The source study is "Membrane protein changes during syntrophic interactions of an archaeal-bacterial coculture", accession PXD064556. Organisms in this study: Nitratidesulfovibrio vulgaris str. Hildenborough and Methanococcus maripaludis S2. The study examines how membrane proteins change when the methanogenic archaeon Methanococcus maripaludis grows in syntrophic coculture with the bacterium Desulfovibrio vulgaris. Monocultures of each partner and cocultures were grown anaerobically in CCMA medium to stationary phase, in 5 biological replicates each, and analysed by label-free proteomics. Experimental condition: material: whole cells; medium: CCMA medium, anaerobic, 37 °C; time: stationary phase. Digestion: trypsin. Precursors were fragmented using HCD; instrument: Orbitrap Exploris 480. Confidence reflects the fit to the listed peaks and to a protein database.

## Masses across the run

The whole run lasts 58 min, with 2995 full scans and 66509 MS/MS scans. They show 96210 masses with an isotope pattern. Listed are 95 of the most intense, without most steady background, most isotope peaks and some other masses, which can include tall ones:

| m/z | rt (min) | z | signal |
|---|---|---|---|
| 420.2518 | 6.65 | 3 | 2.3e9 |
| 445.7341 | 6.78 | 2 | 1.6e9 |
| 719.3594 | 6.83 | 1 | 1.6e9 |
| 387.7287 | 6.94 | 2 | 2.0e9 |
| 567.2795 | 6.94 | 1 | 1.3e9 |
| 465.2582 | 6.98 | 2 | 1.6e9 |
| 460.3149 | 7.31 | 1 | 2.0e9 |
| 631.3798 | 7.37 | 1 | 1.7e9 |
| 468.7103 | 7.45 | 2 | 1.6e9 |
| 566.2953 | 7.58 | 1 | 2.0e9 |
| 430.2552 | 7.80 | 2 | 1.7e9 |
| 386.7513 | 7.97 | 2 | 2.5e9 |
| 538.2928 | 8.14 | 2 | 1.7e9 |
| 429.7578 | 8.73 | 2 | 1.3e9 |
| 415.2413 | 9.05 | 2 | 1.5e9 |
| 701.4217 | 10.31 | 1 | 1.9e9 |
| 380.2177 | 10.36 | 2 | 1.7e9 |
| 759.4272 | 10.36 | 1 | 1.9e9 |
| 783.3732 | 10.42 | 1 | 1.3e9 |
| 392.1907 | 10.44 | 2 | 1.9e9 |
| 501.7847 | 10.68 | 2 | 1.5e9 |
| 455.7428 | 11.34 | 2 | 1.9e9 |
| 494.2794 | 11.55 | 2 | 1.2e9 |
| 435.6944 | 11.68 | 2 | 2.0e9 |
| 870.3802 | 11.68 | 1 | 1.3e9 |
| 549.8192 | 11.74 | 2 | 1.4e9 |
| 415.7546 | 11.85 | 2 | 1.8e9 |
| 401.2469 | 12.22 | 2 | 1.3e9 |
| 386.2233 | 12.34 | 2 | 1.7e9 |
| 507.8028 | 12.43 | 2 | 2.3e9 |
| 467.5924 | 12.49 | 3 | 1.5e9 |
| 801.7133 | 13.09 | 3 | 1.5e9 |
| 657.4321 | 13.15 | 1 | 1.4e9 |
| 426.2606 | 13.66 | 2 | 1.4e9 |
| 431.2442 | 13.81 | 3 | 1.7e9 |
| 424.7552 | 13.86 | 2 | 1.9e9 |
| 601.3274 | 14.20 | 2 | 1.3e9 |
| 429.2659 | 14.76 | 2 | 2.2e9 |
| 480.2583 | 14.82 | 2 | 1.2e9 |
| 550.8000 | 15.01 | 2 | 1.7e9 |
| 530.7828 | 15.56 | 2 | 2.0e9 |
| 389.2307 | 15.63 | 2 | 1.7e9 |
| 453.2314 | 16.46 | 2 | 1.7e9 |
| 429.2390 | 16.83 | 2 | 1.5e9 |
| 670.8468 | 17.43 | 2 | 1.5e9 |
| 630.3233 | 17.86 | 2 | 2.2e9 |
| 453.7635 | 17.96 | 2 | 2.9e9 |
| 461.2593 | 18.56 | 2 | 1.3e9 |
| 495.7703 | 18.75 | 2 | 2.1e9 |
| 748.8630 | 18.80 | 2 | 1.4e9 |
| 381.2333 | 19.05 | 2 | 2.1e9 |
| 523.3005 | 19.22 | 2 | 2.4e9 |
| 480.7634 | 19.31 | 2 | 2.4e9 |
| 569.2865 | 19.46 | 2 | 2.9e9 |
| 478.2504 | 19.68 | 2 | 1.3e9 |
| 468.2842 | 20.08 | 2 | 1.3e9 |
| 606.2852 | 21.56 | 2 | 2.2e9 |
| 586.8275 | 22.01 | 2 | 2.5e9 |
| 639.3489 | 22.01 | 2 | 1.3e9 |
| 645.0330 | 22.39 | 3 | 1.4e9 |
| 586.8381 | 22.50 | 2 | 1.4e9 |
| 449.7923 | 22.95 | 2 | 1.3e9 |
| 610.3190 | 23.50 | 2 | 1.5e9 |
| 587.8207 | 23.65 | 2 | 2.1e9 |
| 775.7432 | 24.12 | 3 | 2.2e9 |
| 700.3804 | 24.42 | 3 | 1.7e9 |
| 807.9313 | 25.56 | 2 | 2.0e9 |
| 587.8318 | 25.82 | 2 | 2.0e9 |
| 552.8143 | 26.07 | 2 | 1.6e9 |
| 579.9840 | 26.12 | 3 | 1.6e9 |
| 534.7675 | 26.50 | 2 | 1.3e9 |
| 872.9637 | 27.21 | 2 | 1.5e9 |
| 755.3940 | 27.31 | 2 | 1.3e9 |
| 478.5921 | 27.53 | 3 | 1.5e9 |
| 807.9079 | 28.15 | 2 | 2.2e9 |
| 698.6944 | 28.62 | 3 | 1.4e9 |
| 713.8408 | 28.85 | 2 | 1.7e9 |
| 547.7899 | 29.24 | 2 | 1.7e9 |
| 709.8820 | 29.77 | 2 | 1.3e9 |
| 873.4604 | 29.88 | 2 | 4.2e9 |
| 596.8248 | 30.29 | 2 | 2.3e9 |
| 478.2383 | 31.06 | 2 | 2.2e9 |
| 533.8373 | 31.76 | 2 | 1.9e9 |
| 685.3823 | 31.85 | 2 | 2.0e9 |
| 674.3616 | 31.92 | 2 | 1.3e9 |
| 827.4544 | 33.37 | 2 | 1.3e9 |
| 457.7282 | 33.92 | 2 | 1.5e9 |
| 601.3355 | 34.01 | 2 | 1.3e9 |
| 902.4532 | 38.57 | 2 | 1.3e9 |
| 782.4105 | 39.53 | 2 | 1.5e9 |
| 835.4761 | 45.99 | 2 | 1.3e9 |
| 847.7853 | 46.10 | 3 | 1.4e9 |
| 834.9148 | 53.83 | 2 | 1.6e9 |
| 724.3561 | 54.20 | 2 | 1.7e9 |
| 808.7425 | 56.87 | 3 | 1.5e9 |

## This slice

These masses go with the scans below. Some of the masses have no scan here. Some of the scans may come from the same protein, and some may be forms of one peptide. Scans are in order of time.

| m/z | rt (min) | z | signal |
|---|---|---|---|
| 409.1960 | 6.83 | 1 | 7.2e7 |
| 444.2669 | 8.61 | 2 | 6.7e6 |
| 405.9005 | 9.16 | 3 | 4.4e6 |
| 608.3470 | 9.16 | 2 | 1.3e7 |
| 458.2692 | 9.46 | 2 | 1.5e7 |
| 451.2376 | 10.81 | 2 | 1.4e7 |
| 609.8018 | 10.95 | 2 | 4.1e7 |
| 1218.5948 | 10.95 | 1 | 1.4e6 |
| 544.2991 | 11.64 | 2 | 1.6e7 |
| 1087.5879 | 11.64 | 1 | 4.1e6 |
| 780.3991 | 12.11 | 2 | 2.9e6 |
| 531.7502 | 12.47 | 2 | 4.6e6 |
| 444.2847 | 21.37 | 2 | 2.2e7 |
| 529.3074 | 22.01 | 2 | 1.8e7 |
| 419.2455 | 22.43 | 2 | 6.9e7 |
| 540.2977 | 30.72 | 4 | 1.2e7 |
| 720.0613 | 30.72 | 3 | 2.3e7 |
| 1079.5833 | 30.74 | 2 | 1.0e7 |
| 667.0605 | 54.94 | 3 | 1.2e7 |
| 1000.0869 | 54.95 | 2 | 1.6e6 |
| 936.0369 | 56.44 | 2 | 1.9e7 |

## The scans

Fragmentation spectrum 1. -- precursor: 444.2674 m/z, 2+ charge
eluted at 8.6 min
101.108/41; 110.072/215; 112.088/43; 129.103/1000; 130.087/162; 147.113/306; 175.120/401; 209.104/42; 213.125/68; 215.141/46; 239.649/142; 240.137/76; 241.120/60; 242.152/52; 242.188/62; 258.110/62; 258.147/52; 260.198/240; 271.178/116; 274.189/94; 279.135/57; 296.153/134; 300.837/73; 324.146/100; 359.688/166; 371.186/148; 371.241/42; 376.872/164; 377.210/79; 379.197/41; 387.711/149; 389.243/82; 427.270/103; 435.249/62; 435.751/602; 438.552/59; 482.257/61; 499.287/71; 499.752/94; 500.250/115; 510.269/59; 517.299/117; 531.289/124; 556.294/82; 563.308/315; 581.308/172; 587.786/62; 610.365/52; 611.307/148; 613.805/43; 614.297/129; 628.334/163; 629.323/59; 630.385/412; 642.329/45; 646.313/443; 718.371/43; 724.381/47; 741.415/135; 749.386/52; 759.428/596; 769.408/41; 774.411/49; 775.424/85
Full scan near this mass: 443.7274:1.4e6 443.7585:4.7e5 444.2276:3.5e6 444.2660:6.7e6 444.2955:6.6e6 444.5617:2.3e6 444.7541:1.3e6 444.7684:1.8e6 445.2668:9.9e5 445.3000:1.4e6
Best hit: KEIQELK [confident, 99%]
Fragment matches: 101.108 a(1); 129.103 y(1)-H2O; 130.087 y(1)-NH3; 147.113 y(1); 240.137 b(2)-H2O; 241.120 b(2)-NH3; 242.188 y(2)-H2O; 258.147 b(2); 260.198 y(2); 389.243 y(3); 435.751 precursor-NH3++; 482.257 b(4)-NH3; 499.287 b(4); 517.299 y(4); 611.307 b(5)-NH3; 628.334 b(5); 630.385 y(5); 724.381 b(6)-NH3; 741.415 b(6); 759.428 y(6)

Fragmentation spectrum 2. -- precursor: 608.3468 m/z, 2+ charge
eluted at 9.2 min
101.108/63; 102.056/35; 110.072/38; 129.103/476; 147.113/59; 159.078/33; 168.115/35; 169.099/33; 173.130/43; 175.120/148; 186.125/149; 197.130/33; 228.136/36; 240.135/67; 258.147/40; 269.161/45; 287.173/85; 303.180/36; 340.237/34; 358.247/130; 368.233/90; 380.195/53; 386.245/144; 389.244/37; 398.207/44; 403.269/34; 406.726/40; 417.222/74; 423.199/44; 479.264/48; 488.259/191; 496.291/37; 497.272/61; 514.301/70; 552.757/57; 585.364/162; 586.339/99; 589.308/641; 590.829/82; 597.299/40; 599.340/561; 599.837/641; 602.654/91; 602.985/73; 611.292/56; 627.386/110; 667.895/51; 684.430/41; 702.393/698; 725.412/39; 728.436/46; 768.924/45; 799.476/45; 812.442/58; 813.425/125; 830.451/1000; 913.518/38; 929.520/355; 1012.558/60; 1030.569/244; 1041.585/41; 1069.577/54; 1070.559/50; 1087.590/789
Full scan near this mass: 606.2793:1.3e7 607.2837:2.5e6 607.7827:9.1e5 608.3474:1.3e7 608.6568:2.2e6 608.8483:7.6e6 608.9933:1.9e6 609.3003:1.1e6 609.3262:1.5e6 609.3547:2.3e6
Best hit: KGTVQLTANQR [confident, 99%]
Fragment matches: 101.108 a(1); 159.078 int. GT; 168.115 b(2)-H2O; 169.099 b(2)-NH3; 175.120 y(1); 186.125 b(2); 228.136 int. VQ; 240.135 int. GTV-H2O; 258.147 int. GTV; 269.161 b(3)-H2O; 287.173 b(3); 303.180 y(2); 358.247 a(4); 368.233 b(4)-H2O; 386.245 b(4); 406.726 y(7)-H2O++; 417.222 y(3); 488.259 y(4); 496.291 b(5)-H2O; 497.272 b(5)-NH3; 514.301 b(5); 589.308 y(5); 599.340 precursor-H2O++; 599.837 precursor-NH3++; 627.386 b(6); 702.393 y(6); 728.436 b(7); 799.476 b(8); 812.442 y(7)-H2O; 813.425 y(7)-NH3; 830.451 y(7); 913.518 b(9); 929.520 y(8); 1012.558 y(9)-H2O; 1030.569 y(9); 1069.577 y(10)-H2O; 1070.559 y(10)-NH3; 1087.590 y(10)

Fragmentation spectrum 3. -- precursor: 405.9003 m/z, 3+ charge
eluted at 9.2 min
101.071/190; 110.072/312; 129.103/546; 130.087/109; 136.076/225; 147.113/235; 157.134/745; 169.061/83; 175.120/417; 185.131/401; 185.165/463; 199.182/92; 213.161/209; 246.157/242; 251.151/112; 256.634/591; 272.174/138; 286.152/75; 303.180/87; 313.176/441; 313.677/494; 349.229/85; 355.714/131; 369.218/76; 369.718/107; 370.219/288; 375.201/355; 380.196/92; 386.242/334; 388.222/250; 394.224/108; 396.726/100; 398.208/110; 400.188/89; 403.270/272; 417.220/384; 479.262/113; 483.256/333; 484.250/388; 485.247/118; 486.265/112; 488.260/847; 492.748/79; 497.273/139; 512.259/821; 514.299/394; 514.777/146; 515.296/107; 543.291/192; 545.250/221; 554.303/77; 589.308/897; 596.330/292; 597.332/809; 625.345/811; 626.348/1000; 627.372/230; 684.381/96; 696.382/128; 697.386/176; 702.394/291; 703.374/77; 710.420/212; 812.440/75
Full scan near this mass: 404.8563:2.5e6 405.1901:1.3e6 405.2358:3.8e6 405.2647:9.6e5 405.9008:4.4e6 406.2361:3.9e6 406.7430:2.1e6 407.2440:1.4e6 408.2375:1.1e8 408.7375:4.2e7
The same neutral mass as scan 2, in a different charge state and at about the same time. Recurring here: that scan's b(4), b(5), y(1), y(2), y(3), y(4), y(5) and y(6).
Best hit: KGTVQLTANQR [confident, 99%]
Fragment matches: 101.071 imm(Q); 175.120 y(1); 286.152 y(2)-NH3; 303.180 y(2); 355.714 b(7)-H2O++; 369.218 b(4)-NH3; 386.242 b(4); 417.220 y(3); 488.260 y(4); 497.273 b(5)-NH3; 514.299 b(5); 589.308 y(5); 684.381 y(6)-H2O; 702.394 y(6); 710.420 b(7)-H2O; 812.440 y(7)-H2O

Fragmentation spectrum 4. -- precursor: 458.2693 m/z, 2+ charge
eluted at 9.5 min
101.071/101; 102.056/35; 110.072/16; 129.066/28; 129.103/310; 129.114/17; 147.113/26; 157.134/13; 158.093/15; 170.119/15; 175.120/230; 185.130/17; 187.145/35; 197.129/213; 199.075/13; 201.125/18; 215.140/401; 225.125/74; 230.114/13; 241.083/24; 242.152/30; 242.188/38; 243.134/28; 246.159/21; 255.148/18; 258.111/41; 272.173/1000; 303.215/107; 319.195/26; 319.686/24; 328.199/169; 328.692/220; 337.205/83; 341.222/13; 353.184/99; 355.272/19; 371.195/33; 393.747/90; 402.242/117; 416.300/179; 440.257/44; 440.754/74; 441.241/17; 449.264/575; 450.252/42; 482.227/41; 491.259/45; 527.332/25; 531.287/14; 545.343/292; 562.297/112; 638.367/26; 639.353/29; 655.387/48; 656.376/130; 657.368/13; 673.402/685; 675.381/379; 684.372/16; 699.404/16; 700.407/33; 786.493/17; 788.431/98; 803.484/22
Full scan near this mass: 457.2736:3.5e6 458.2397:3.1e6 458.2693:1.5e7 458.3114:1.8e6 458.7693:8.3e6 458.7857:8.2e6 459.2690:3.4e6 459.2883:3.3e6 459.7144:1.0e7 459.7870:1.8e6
Best hit: EIQELKR [confident, 99%]
Fragment matches: 101.071 imm(Q); 102.056 a(1); 129.114 imm(R); 158.093 y(1)-NH3; 175.120 y(1); 215.140 a(2); 225.125 b(2)-H2O; 230.114 int. QE-CO; 242.152 int. IQ; 242.188 int. LK; 243.134 b(2); 258.111 int. QE; 303.215 y(2); 328.199 y(5)-H2O++; 328.692 y(5)-NH3++; 337.205 y(5)++; 353.184 b(3)-H2O; 371.195 b(3); 393.747 y(6)++; 416.300 y(3); 449.264 precursor-H2O++; 482.227 b(4)-H2O; 527.332 y(4)-H2O; 545.343 y(4); 655.387 y(5)-H2O; 656.376 y(5)-NH3; 673.402 y(5); 786.493 y(6)

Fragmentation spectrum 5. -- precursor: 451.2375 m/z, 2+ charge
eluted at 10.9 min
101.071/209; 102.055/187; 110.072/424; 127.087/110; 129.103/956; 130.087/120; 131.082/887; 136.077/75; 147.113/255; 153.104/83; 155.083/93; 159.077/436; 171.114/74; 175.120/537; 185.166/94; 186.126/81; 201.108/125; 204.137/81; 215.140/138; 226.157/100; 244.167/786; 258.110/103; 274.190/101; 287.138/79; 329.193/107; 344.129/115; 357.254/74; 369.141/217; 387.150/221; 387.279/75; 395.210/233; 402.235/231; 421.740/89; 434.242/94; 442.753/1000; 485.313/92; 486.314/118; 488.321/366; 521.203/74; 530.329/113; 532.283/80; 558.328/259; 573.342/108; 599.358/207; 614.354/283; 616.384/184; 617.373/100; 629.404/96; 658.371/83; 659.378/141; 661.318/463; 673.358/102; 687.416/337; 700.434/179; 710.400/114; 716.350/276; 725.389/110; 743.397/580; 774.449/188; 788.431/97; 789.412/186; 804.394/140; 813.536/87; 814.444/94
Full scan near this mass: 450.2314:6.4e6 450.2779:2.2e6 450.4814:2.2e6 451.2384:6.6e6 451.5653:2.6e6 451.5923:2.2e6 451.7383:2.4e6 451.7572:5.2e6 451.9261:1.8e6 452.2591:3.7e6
Best hit: SAEEQIPK [confident, 99%]
Fragment matches: 101.071 imm(Q); 102.055 imm(E); 129.103 y(1)-H2O; 130.087 y(1)-NH3; 131.082 a(2); 147.113 y(1); 159.077 b(2); 226.157 y(2)-H2O; 244.167 y(2); 357.254 y(3); 369.141 int. EEQ-H2O; 387.150 int. EEQ; 485.313 y(4); 614.354 y(5); 725.389 y(6)-H2O; 743.397 y(6)
Probably co-isolated: QSAQTLVR/2 at m/z 451.76, with 175.120 y(1); 274.190 y(2); 287.138 b(3); 488.321 y(4); 616.384 y(5); 687.416 y(6); 774.449 y(7)

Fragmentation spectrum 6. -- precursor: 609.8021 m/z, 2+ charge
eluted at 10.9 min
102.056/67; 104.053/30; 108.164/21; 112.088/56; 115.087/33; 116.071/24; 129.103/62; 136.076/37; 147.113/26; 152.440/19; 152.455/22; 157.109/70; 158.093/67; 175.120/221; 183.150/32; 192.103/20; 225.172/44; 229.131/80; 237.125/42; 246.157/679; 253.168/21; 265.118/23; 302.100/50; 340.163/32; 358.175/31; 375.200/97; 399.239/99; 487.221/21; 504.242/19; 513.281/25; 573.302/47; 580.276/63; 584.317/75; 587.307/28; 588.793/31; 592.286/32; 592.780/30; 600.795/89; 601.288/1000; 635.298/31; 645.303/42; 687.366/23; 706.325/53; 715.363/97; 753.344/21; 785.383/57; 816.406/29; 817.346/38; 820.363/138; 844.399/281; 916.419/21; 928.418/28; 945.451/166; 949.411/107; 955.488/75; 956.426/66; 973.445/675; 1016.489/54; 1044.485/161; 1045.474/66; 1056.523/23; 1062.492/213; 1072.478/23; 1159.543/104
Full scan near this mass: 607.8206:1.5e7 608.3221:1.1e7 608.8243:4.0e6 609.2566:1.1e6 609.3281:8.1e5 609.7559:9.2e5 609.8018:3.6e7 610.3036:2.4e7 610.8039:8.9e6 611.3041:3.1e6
Best hit: RIENAMEEAR [confident, 99%]
Fragment matches: 102.056 imm(E); 104.053 imm(M); 112.088 imm(R-NH3); 157.109 y(1)-H2O; 158.093 y(1)-NH3; 175.120 y(1); 229.131 y(2)-NH3; 246.157 y(2); 253.168 b(2)-NH3; 358.175 b(6)++; 375.200 y(3); 399.239 b(3); 487.221 b(8)++; 504.242 y(4); 513.281 b(4); 584.317 b(5); 600.795 precursor-H2O++; 601.288 precursor-NH3++; 687.366 a(6); 706.325 y(6); 715.363 b(6); 816.406 a(7); 820.363 y(7); 844.399 b(7); 945.451 a(8); 949.411 y(8); 956.426 b(8)-NH3; 973.445 b(8); 1016.489 a(9); 1044.485 b(9); 1045.474 y(9)-NH3; 1062.492 y(9)

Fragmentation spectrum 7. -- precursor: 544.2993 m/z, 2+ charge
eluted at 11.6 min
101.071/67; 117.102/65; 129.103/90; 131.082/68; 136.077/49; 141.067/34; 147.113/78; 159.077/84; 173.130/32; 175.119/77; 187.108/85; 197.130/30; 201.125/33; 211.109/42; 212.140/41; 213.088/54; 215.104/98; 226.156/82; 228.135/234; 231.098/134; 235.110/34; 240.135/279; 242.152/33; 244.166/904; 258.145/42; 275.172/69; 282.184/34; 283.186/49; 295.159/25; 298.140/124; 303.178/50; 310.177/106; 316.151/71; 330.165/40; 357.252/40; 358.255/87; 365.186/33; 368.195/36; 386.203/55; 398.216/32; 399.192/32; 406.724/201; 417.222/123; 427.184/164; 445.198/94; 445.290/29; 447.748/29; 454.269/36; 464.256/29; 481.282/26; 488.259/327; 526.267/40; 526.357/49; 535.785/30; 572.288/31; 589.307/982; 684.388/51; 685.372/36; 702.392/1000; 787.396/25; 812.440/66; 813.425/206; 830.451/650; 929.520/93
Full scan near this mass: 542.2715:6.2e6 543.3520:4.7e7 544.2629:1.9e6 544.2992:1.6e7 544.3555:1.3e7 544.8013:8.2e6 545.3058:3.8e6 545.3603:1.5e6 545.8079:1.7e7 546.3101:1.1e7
Against scan 2, the neutral mass is about 128.10 Da lighter. The peaks in common include scan 2's y(1), y(2), y(3), y(4), y(5), y(6), y(7) and y(8). Moved by the same mass: scan 2's b(3) to 159.077 (b(2) here), b(4) to 258.145 (b(3) here), b(5) to 386.203 (b(4) here).
Best hit: GTVQLTANQR [confident, 99%]
Fragment matches: 101.071 imm(Q); 131.082 a(2); 141.067 b(2)-H2O; 159.077 b(2); 173.130 int. TV-CO; 175.119 y(1); 201.125 int. TV; 228.135 int. VQ; 240.135 b(3)-H2O; 242.152 int. QL; 258.145 b(3); 295.159 y(5)++; 303.178 y(2); 368.195 b(4)-H2O; 386.203 b(4); 406.724 y(7)-H2O++; 417.222 y(3); 481.282 b(5)-H2O; 488.259 y(4); 535.785 precursor-NH3++; 589.307 y(5); 684.388 y(6)-H2O; 685.372 y(6)-NH3; 702.392 y(6); 812.440 y(7)-H2O; 813.425 y(7)-NH3; 830.451 y(7); 929.520 y(8)

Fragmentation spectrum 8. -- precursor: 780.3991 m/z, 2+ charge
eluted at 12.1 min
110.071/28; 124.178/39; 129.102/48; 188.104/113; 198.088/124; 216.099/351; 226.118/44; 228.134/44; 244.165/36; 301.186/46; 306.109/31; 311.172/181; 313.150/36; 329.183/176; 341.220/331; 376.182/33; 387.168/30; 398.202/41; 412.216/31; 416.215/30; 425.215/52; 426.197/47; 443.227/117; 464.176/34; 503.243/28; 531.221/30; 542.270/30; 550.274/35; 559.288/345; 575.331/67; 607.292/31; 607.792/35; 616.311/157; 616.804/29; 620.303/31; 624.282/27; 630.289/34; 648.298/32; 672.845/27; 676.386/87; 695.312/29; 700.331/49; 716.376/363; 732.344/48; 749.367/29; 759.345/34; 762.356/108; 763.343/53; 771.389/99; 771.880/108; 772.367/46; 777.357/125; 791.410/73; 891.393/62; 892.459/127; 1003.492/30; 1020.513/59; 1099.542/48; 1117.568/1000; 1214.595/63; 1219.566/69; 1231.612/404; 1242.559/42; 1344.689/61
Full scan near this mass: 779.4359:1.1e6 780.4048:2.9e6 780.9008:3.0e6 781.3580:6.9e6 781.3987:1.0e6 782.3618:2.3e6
Best hit: NTINPQTDTPHPPK [confident, 99%]
Fragment matches: 110.071 imm(H); 129.102 y(1)-H2O; 188.104 a(2); 198.088 b(2)-H2O; 216.099 b(2); 226.118 int. PQ; 228.134 int. IN; 244.165 y(2); 301.186 a(3); 311.172 b(3)-H2O; 329.183 b(3); 341.220 y(3); 425.215 b(4)-H2O; 426.197 b(4)-NH3; 443.227 b(4); 559.288 y(10)++; 575.331 y(5); 607.792 y(11)-NH3++; 616.311 y(11)++; 672.845 y(12)++; 676.386 y(6); 771.389 precursor-H2O++; 771.880 precursor-NH3++; 791.410 y(7); 892.459 y(8); 1003.492 y(9)-NH3; 1020.513 y(9); 1117.568 y(10); 1214.595 y(11)-NH3; 1219.566 b(11); 1231.612 y(11); 1344.689 y(12)

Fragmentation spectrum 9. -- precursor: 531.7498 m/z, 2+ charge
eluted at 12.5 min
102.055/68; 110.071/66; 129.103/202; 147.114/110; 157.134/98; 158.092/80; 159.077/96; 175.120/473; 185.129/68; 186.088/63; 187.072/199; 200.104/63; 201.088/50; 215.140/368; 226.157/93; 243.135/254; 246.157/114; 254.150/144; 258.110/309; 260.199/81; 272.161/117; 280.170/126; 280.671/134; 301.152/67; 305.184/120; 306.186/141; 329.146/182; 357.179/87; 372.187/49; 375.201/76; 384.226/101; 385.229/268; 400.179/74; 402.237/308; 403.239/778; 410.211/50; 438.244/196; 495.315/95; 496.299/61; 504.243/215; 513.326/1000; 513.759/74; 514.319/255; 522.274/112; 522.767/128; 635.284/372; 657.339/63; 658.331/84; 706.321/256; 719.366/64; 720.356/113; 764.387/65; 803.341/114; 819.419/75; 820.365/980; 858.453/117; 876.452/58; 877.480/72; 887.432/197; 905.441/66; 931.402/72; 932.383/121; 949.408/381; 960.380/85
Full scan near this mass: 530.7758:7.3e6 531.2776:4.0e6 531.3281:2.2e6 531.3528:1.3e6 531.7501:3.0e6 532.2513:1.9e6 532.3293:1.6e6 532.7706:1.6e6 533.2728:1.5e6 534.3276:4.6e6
Relative to scan 6, the neutral mass is about 156.10 Da lighter. The peaks in common include that scan's y(1), y(2), y(3), y(4), y(6), y(7) and y(8). Shifted by that mass: that scan's b(3) to 243.135 (b(2) here), b(4) to 357.179 (b(3) here).
Best hit: IENAMEEAR [confident, 99%]
Fragment matches: 102.055 imm(E); 158.092 y(1)-NH3; 175.120 y(1); 215.140 a(2); 243.135 b(2); 246.157 y(2); 357.179 b(3); 375.201 y(3); 504.243 y(4); 635.284 y(5); 706.321 y(6); 803.341 y(7)-NH3; 820.365 y(7); 931.402 y(8)-H2O; 932.383 y(8)-NH3; 949.408 y(8)

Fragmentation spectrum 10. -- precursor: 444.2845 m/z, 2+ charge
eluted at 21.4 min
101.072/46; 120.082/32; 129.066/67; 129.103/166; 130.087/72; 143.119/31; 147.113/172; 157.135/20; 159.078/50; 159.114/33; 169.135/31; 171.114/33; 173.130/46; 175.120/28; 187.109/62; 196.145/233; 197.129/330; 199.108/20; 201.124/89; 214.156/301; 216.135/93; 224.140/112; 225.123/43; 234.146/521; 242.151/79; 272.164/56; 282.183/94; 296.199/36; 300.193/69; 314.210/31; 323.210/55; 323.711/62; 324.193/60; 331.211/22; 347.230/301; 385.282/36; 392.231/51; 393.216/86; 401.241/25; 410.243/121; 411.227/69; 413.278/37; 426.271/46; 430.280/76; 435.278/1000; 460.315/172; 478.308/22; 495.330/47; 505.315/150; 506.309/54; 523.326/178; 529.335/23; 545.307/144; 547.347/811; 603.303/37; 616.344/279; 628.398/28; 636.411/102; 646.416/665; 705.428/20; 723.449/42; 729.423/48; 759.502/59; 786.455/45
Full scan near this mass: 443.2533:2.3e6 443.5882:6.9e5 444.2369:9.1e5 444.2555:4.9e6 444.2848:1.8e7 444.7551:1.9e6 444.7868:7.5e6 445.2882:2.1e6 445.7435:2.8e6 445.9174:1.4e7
Best hit: QIVSIISK [possible, 50%] or QIVSLISK [possible, 50%]
The sequence fits with Ile and with Leu.
Fragment matches, taking the likeliest candidate: 101.072 a(1); 129.103 y(1)-H2O; 130.087 y(1)-NH3; 147.113 y(1); 159.114 int. VS-CO; 173.130 int. SI-CO; 187.109 int. VS; 201.124 int. SI; 214.156 a(2); 216.135 y(2)-H2O; 224.140 b(2)-H2O; 225.123 b(2)-NH3; 234.146 y(2); 242.151 b(2); 282.183 int. IVS-H2O; 296.199 int. SII-H2O; 300.193 int. IVS; 314.210 int. SII; 323.210 b(3)-H2O; 323.711 y(6)++; 324.193 b(3)-NH3; 347.230 y(3); 401.241 int. SIIS; 410.243 b(4)-H2O; 411.227 b(4)-NH3; 413.278 int. IVSI; 435.278 precursor-H2O++; 460.315 y(4); 523.326 b(5)-H2O; 529.335 y(5)-H2O; 547.347 y(5); 636.411 b(6)-H2O; 646.416 y(6); 723.449 b(7)-H2O; 759.502 y(7)

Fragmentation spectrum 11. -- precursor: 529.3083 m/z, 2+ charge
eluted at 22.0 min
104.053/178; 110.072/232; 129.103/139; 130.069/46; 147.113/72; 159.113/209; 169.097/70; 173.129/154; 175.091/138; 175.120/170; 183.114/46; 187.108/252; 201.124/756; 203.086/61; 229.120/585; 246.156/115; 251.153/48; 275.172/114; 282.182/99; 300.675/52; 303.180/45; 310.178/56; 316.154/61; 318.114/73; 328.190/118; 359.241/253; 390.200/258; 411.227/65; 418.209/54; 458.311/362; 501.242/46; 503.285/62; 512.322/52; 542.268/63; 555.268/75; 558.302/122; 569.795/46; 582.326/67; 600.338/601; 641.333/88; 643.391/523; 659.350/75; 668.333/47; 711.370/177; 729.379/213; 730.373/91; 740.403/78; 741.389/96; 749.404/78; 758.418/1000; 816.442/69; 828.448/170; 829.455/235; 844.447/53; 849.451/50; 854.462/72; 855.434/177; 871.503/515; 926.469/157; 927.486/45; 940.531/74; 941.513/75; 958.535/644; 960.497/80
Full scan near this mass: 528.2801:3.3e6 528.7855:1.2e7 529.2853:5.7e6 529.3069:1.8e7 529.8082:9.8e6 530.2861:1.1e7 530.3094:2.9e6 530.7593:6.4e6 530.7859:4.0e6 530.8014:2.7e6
Best hit: VSLDNAVIAR [confident, 99%]
Fragment matches: 159.113 a(2); 169.097 b(2)-H2O; 173.129 int. SL-CO; 175.120 y(1); 183.114 int. SL-H2O; 187.108 b(2); 201.124 int. SL; 229.120 int. LD; 246.156 y(2); 282.182 b(3)-H2O; 316.154 int. SLD; 359.241 y(3); 458.311 y(4); 512.322 y(5)-NH3; 643.391 y(6); 740.403 y(7)-H2O; 741.389 y(7)-NH3; 758.418 y(7); 871.503 y(8); 940.531 y(9)-H2O; 941.513 y(9)-NH3; 958.535 y(9)
Probably co-isolated: MADVVMTYK/2 at m/z 529.26, with 147.113 y(1); 203.086 b(2); 310.178 y(2); 318.114 b(3); 411.227 y(3); 542.268 y(4); 641.333 y(5); 855.434 y(7); 926.469 y(8)

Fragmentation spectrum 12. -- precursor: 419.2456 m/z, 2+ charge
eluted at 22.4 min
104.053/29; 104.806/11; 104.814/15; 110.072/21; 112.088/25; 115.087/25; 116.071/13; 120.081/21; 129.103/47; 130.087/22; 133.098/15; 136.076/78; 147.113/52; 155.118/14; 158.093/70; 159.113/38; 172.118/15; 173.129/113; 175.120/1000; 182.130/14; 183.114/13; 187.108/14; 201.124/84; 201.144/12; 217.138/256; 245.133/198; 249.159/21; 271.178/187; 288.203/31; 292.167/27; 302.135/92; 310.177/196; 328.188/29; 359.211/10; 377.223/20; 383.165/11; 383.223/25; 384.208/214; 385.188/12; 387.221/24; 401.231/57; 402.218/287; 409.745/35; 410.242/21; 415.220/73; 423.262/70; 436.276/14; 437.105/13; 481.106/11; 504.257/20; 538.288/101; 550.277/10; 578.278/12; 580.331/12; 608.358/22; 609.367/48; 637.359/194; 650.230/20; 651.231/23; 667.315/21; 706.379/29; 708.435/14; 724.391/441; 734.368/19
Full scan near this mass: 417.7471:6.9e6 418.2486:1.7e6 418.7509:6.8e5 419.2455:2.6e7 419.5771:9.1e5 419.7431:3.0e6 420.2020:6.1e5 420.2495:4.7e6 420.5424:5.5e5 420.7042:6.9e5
Best hit: LSVDIYK [possible, 45%] or ISVDIYK [possible, 45%]
The sequence fits with Ile and with Leu.
Fragment matches, taking the likeliest candidate: 129.103 y(1)-H2O; 130.087 y(1)-NH3; 136.076 imm(Y); 147.113 y(1); 173.129 a(2); 183.114 b(2)-H2O; 201.124 b(2); 292.167 y(2)-H2O; 302.135 int. SVD; 310.177 y(2); 328.188 int. VDI; 415.220 b(4); 423.262 y(3); 538.288 y(4); 637.359 y(5); 706.379 y(6)-H2O; 724.391 y(6)

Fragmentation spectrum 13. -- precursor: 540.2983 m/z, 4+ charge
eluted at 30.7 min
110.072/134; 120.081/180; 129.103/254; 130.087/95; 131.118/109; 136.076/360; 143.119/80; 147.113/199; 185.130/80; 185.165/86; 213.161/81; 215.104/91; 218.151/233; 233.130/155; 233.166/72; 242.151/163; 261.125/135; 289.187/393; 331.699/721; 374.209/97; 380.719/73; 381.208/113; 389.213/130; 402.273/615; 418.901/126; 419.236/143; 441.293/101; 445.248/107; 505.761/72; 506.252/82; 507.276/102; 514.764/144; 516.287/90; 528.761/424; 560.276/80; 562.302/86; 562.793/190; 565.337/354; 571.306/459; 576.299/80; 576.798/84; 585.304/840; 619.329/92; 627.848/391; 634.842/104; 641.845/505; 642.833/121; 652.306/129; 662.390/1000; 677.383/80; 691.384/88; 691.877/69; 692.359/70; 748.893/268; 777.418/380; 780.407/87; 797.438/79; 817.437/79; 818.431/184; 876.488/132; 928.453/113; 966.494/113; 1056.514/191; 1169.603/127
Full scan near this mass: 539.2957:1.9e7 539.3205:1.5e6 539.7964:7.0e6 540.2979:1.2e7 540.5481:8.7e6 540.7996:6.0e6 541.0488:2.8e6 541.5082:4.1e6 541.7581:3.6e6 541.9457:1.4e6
Best hit: LQSHGEKFEILVDPYLAAK [confident, 99%]
Fragment matches: 110.072 imm(H); 120.081 imm(F); 129.103 y(1)-H2O; 130.087 y(1)-NH3; 136.076 imm(Y); 147.113 y(1); 185.130 int. LA; 185.165 int. LV-CO; 213.161 int. LV; 215.104 int. VD; 218.151 y(2); 233.130 int. PY-CO; 242.151 b(2); 261.125 int. PY; 289.187 y(3); 331.699 y(6)++; 374.209 int. PYL; 389.213 y(7)++; 402.273 y(4); 445.248 int. PYLA; 516.287 int. PYLAA; 528.761 b(9)++; 565.337 y(5); 576.299 b(10)-H2O++; 576.798 b(10)-H2O++ iso1; 585.304 b(10)++; 641.845 b(11)++; 652.306 b(6); 662.390 y(6); 691.384 b(12)++; 748.893 b(13)++; 777.418 y(7); 780.407 b(7); 876.488 y(8); 1056.514 b(9); 1169.603 b(10)

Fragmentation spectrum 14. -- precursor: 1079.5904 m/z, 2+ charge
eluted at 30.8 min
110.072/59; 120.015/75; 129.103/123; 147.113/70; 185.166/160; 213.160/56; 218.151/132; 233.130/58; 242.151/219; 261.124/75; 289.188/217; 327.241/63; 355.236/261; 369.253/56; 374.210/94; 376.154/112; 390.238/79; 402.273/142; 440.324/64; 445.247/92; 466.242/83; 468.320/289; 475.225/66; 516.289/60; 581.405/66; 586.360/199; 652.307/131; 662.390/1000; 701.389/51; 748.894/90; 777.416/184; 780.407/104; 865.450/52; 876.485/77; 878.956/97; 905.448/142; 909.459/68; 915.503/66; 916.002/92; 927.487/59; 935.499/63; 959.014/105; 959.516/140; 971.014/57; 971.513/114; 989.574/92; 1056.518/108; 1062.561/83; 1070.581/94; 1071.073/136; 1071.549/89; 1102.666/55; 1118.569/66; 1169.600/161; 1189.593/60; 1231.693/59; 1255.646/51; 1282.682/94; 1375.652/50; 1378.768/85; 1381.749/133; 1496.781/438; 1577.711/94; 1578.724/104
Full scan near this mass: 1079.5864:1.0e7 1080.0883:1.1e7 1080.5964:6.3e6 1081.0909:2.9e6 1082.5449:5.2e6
Same neutral mass as scan 13, at another charge and at about the same time. The peaks in common include that scan's b(13)++, y(1), y(2), y(3), y(4), y(6), y(7) and y(8).
Best hit: LQSHGEKFEILVDPYLAAK [confident, 99%]
Fragment matches: 110.072 imm(H); 129.103 y(1)-H2O; 147.113 y(1); 185.166 int. LV-CO; 213.160 int. LV; 218.151 y(2); 233.130 int. PY-CO; 242.151 b(2); 261.124 int. PY; 289.188 y(3); 374.210 int. PYL; 376.154 int. DPY; 402.273 y(4); 445.247 int. PYLA; 466.242 b(4); 652.307 b(6); 662.390 y(6); 748.894 b(13)++; 777.416 y(7); 780.407 b(7); 876.485 y(8); 878.956 b(15)++; 909.459 b(8)-H2O; 915.503 y(16)++; 916.002 y(16)++ iso1; 935.499 b(16)++; 959.014 y(17)++; 959.516 y(17)++ iso1; 971.014 b(17)++; 971.513 b(17)++ iso1; 989.574 y(9); 1056.518 b(9); 1070.581 precursor-H2O++; 1071.073 precursor-NH3++; 1102.666 y(10); 1169.600 b(10); 1231.693 y(11); 1282.682 b(11); 1378.768 y(12); 1381.749 b(12); 1496.781 b(13)
Probably co-isolated: AAVILISDGEANVGM(ox)DPVTAAK/2 at m/z 1079.56, with 355.236 b(4); 390.238 y(4); 468.320 b(5); 581.405 b(6); 586.360 y(6); 701.389 y(7); 905.448 y(9); 1189.593 y(12); 1375.652 y(14); 1577.711 y(16)

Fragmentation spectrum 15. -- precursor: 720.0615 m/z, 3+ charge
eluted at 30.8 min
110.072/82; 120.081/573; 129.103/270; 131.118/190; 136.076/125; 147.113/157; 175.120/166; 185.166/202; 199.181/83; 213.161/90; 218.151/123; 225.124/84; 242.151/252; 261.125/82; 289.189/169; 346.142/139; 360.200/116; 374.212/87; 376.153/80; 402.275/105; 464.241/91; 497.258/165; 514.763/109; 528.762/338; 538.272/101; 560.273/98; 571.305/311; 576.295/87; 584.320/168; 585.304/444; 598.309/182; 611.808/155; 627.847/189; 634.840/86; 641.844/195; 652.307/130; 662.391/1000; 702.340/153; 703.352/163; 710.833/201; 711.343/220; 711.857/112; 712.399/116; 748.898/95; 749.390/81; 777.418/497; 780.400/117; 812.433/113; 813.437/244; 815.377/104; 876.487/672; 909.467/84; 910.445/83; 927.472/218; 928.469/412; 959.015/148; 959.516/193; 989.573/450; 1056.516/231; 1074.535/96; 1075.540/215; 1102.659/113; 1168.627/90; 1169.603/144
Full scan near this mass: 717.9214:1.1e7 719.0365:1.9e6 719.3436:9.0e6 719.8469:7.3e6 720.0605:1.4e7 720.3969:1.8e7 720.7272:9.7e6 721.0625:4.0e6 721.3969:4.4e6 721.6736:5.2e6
The same neutral mass as scan 13, at another charge and at about the same time. Shared peaks include scan 13's b(13)++, y(1), y(2), y(3), y(4), y(6), y(7) and y(8).
Best hit: LQSHGEKFEILVDPYLAAK [confident, 99%]
Fragment matches: 110.072 imm(H); 120.081 imm(F); 129.103 y(1)-H2O; 136.076 imm(Y); 147.113 y(1); 185.166 int. LV-CO; 213.161 int. LV; 218.151 y(2); 225.124 b(2)-NH3; 242.151 b(2); 261.125 int. PY; 289.189 y(3); 374.212 int. PYL; 376.153 int. DPY; 402.275 y(4); 464.241 b(8)++; 528.762 b(9)++; 576.295 b(10)-H2O++; 585.304 b(10)++; 641.844 b(11)++; 652.307 b(6); 662.391 y(6); 748.898 b(13)++; 777.418 y(7); 780.400 b(7); 876.487 y(8); 909.467 b(8)-H2O; 910.445 b(8)-NH3; 927.472 b(8); 959.015 y(17)++; 959.516 y(17)++ iso1; 989.573 y(9); 1056.516 b(9); 1102.659 y(10); 1169.603 b(10)
Probably co-isolated: ESFFDTLTHGQR/2 at m/z 719.34, with 175.120 y(1); 360.200 y(3); 497.258 y(4); 598.309 y(5); 1074.535 y(9)

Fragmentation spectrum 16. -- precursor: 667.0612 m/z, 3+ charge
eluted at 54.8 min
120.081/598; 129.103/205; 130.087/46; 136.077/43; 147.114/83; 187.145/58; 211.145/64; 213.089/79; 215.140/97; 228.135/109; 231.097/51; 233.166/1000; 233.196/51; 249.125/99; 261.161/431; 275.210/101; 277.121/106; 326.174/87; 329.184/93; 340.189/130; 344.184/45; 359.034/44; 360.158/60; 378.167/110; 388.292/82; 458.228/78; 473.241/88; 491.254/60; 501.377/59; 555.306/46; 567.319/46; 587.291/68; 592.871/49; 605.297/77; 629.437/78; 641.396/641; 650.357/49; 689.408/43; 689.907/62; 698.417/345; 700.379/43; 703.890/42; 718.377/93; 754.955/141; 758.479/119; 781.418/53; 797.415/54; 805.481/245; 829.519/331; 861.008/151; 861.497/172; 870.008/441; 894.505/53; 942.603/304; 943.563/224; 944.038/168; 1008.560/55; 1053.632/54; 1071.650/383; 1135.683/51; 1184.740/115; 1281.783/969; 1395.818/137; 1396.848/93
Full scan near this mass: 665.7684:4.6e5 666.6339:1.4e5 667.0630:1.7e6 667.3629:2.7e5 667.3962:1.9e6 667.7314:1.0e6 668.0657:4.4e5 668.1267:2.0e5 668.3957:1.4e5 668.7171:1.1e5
Best hit: IFETLNPLEIAEQILKK [confident, 99%]
Fragment matches: 120.081 imm(F); 129.103 y(1)-H2O; 130.087 y(1)-NH3; 147.114 y(1); 187.145 int. TL-CO; 211.145 int. PL; 213.089 int. ET-H2O; 215.140 int. TL; 228.135 int. LN; 231.097 int. ET; 233.166 a(2); 249.125 int. FE-CO; 261.161 b(2); 275.210 y(2); 277.121 int. FE; 326.174 int. ETL-H2O; 329.184 int. TLN; 340.189 int. PLE; 344.184 int. ETL; 360.158 int. FET-H2O; 378.167 int. FET; 388.292 y(3); 458.228 int. ETLN; 473.241 b(4)-H2O; 491.254 b(4); 501.377 y(4); 592.871 y(10)++; 629.437 y(5); 641.396 y(11)++; 689.408 y(12)-H2O++; 689.907 y(12)-NH3++; 698.417 y(12)++; 700.379 b(6)-H2O; 718.377 b(6); 754.955 y(13)++; 758.479 y(6); 797.415 b(7)-H2O; 805.481 y(14)++; 829.519 y(7); 861.008 y(15)-H2O++; 861.497 y(15)-NH3++; 870.008 y(15)++; 942.603 y(8); 1053.632 y(9)-H2O; 1071.650 y(9); 1184.740 y(10); 1281.783 y(11); 1395.818 y(12)

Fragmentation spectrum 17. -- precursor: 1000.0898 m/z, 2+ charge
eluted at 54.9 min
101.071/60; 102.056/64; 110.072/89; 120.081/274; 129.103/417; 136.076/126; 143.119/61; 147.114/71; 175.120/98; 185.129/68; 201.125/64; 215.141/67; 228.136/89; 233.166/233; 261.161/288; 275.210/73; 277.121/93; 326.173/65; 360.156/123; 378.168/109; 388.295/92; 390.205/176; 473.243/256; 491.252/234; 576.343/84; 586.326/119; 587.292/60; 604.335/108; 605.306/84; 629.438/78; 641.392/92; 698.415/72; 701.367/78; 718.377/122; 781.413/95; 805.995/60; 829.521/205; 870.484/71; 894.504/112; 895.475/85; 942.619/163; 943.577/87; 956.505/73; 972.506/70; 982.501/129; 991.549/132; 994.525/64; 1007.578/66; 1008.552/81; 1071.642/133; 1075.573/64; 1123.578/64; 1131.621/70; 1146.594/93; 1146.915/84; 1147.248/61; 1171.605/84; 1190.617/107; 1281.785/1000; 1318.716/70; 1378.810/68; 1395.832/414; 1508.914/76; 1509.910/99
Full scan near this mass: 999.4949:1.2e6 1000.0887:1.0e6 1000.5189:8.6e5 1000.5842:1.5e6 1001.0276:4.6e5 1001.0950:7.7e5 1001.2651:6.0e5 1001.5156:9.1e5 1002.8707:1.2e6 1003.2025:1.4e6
The same neutral mass as scan 16, in a different charge state and at about the same time. The peaks in common include scan 16's y(3), y(5), y(7), y(9), y(11), y(11)++, y(12) and y(12)++.
Best hit: IFETLNPLEIAEQILKK [confident, 99%]
Fragment matches: 101.071 imm(Q); 102.056 imm(E); 120.081 imm(F); 129.103 y(1)-H2O; 147.114 y(1); 185.129 int. IA; 215.141 int. TL; 228.136 int. LN; 233.166 a(2); 261.161 b(2); 275.210 y(2); 277.121 int. FE; 360.156 int. FET-H2O; 378.168 int. FET; 388.295 y(3); 390.205 b(3); 473.243 b(4)-H2O; 491.252 b(4); 576.343 a(5); 586.326 b(5)-H2O; 604.335 b(5); 629.438 y(5); 641.392 y(11)++; 698.415 y(12)++; 718.377 b(6); 829.521 y(7); 1071.642 y(9); 1281.785 y(11); 1378.810 y(12)-NH3; 1395.832 y(12); 1508.914 y(13); 1509.910 y(13) iso1

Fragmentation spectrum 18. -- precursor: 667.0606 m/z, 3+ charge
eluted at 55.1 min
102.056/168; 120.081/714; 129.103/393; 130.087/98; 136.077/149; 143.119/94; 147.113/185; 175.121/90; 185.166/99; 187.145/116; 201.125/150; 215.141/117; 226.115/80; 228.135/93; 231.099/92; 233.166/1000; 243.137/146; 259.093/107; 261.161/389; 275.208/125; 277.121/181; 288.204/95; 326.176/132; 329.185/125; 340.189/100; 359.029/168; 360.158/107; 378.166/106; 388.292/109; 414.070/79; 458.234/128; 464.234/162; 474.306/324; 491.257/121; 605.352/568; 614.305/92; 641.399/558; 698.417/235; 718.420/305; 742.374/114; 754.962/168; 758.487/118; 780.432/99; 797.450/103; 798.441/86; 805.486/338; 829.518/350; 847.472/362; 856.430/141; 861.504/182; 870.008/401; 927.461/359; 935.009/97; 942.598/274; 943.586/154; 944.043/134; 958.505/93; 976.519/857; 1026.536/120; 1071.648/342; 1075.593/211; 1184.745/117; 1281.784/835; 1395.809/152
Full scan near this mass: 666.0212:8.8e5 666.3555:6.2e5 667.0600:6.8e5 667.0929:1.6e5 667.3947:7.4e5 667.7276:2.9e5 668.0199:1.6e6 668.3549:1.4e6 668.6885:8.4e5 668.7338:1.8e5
Same precursor as scan 16 and at about the same time. Recurring here: that scan's y(10), y(11), y(11)++, y(12), y(12)++, y(13)++, y(14)++ and y(15)++.
Best hit: IFETLNPLEIAEQILKK [confident, 99%]
Fragment matches: 102.056 imm(E); 120.081 imm(F); 129.103 y(1)-H2O; 130.087 y(1)-NH3; 147.113 y(1); 187.145 int. TL-CO; 215.141 int. TL; 228.135 int. LN; 231.099 int. ET; 233.166 a(2); 243.137 int. LE; 261.161 b(2); 275.208 y(2); 277.121 int. FE; 329.185 int. TLN; 340.189 int. PLE; 360.158 int. FET-H2O; 378.166 int. FET; 388.292 y(3); 491.257 b(4); 641.399 y(11)++; 698.417 y(12)++; 754.962 y(13)++; 758.487 y(6); 805.486 y(14)++; 829.518 y(7); 861.504 y(15)-NH3++; 870.008 y(15)++; 935.009 y(16)-NH3++; 942.598 y(8); 1071.648 y(9); 1184.745 y(10); 1281.784 y(11); 1395.809 y(12)

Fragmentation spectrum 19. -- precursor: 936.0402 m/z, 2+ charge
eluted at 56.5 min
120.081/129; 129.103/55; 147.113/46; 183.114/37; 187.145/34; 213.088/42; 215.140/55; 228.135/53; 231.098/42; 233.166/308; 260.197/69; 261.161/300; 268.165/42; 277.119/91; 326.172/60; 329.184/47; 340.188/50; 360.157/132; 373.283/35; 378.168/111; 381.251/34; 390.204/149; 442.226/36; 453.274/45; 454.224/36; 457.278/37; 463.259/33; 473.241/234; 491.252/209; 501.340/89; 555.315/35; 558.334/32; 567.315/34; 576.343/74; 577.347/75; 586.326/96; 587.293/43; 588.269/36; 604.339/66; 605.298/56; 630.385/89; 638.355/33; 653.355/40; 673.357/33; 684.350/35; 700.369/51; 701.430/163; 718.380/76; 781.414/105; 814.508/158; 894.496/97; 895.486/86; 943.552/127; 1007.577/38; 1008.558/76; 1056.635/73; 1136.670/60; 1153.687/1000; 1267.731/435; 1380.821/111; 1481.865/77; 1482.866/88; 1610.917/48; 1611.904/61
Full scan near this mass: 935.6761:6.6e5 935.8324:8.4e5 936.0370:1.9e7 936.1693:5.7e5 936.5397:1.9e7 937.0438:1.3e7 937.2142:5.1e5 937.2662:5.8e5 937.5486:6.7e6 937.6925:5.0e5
Against scan 18, the neutral mass is about 128.09 Da lighter. Shared peaks include that scan's b(2), b(4) and y(1). Shifted by that mass: scan 18's y(3) to 260.197 (y(2) here), y(6) to 630.385 (y(5) here), y(7) to 701.430 (y(6) here), y(8) to 814.508 (y(7) here), y(9) to 943.552 (y(8) here).
Best hit: IFETLNPLEIAEQILK [confident, 99%]
Fragment matches: 120.081 imm(F); 129.103 y(1)-H2O; 147.113 y(1); 187.145 int. TL-CO; 213.088 int. ET-H2O; 215.140 int. TL; 228.135 int. LN; 231.098 int. ET; 233.166 a(2); 260.197 y(2); 261.161 b(2); 277.119 int. FE; 329.184 int. TLN; 340.188 int. PLE; 360.157 int. FET-H2O; 373.283 y(3); 378.168 int. FET; 390.204 b(3); 453.274 int. PLEI; 463.259 a(4); 473.241 b(4)-H2O; 491.252 b(4); 501.340 y(4); 576.343 a(5); 577.347 y(10)++; 586.326 b(5)-H2O; 604.339 b(5); 630.385 y(5); 653.355 int. PLEIAE; 700.369 b(6)-H2O; 701.430 y(6); 718.380 b(6); 814.508 y(7); 943.552 y(8); 1056.635 y(9); 1136.670 y(10)-NH3; 1153.687 y(10); 1267.731 y(11); 1380.821 y(12); 1481.865 y(13); 1482.866 y(13) iso1; 1610.917 y(14)

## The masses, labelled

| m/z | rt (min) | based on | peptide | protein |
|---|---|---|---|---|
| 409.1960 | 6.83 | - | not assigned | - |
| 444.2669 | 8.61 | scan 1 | KEIQELK | Ribosome maturation protein SDO1 (Q6M0M0) |
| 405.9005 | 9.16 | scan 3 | KGTVQLTANQR | Ribosome maturation protein SDO1 (Q6M0M0) |
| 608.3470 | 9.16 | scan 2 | KGTVQLTANQR | Ribosome maturation protein SDO1 (Q6M0M0) |
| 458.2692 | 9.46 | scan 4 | EIQELKR | Ribosome maturation protein SDO1 (Q6M0M0) |
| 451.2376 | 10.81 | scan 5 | SAEEQIPK | Ribosome maturation protein SDO1 (Q6M0M0) |
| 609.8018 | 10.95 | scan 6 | RIENAMEEAR | Ribosome maturation protein SDO1 (Q6M0M0) |
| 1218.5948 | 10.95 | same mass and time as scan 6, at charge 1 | RIENAMEEAR | Ribosome maturation protein SDO1 (Q6M0M0) |
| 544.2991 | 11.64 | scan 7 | GTVQLTANQR | Ribosome maturation protein SDO1 (Q6M0M0) |
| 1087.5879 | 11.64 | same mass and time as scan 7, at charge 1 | GTVQLTANQR | Ribosome maturation protein SDO1 (Q6M0M0) |
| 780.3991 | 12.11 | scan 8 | NTINPQTDTPHPPK | Ribosome maturation protein SDO1 (Q6M0M0) |
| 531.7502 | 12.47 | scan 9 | IENAMEEAR | Ribosome maturation protein SDO1 (Q6M0M0) |
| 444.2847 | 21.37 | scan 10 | QIVSIISK (I or L uncertain) | Ribosome maturation protein SDO1 (Q6M0M0) |
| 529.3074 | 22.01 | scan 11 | VSLDNAVIAR | Ribosome maturation protein SDO1 (Q6M0M0) |
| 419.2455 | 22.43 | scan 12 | LSVDIYK (I or L uncertain) | Ribosome maturation protein SDO1 (Q6M0M0) |
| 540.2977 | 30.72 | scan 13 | LQSHGEKFEILVDPYLAAK | Ribosome maturation protein SDO1 (Q6M0M0) |
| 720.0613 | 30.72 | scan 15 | LQSHGEKFEILVDPYLAAK | Ribosome maturation protein SDO1 (Q6M0M0) |
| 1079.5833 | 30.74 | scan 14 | LQSHGEKFEILVDPYLAAK | Ribosome maturation protein SDO1 (Q6M0M0) |
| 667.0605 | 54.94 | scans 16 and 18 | IFETLNPLEIAEQILKK | Ribosome maturation protein SDO1 (Q6M0M0) |
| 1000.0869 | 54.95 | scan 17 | IFETLNPLEIAEQILKK | Ribosome maturation protein SDO1 (Q6M0M0) |
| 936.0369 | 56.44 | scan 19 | IFETLNPLEIAEQILK | Ribosome maturation protein SDO1 (Q6M0M0) |

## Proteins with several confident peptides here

- Scans 1, 2, 3, 4, 5, 6, 7, 8, 9, 10, 11, 12, 13, 14, 15, 16, 17, 18 and 19: 14 peptides of Ribosome maturation protein SDO1 (MMP0250, Q6M0M0, Methanococcus maripaludis). These scans cover residues 2-30, 66-100 and 102-148 of its 234 residues.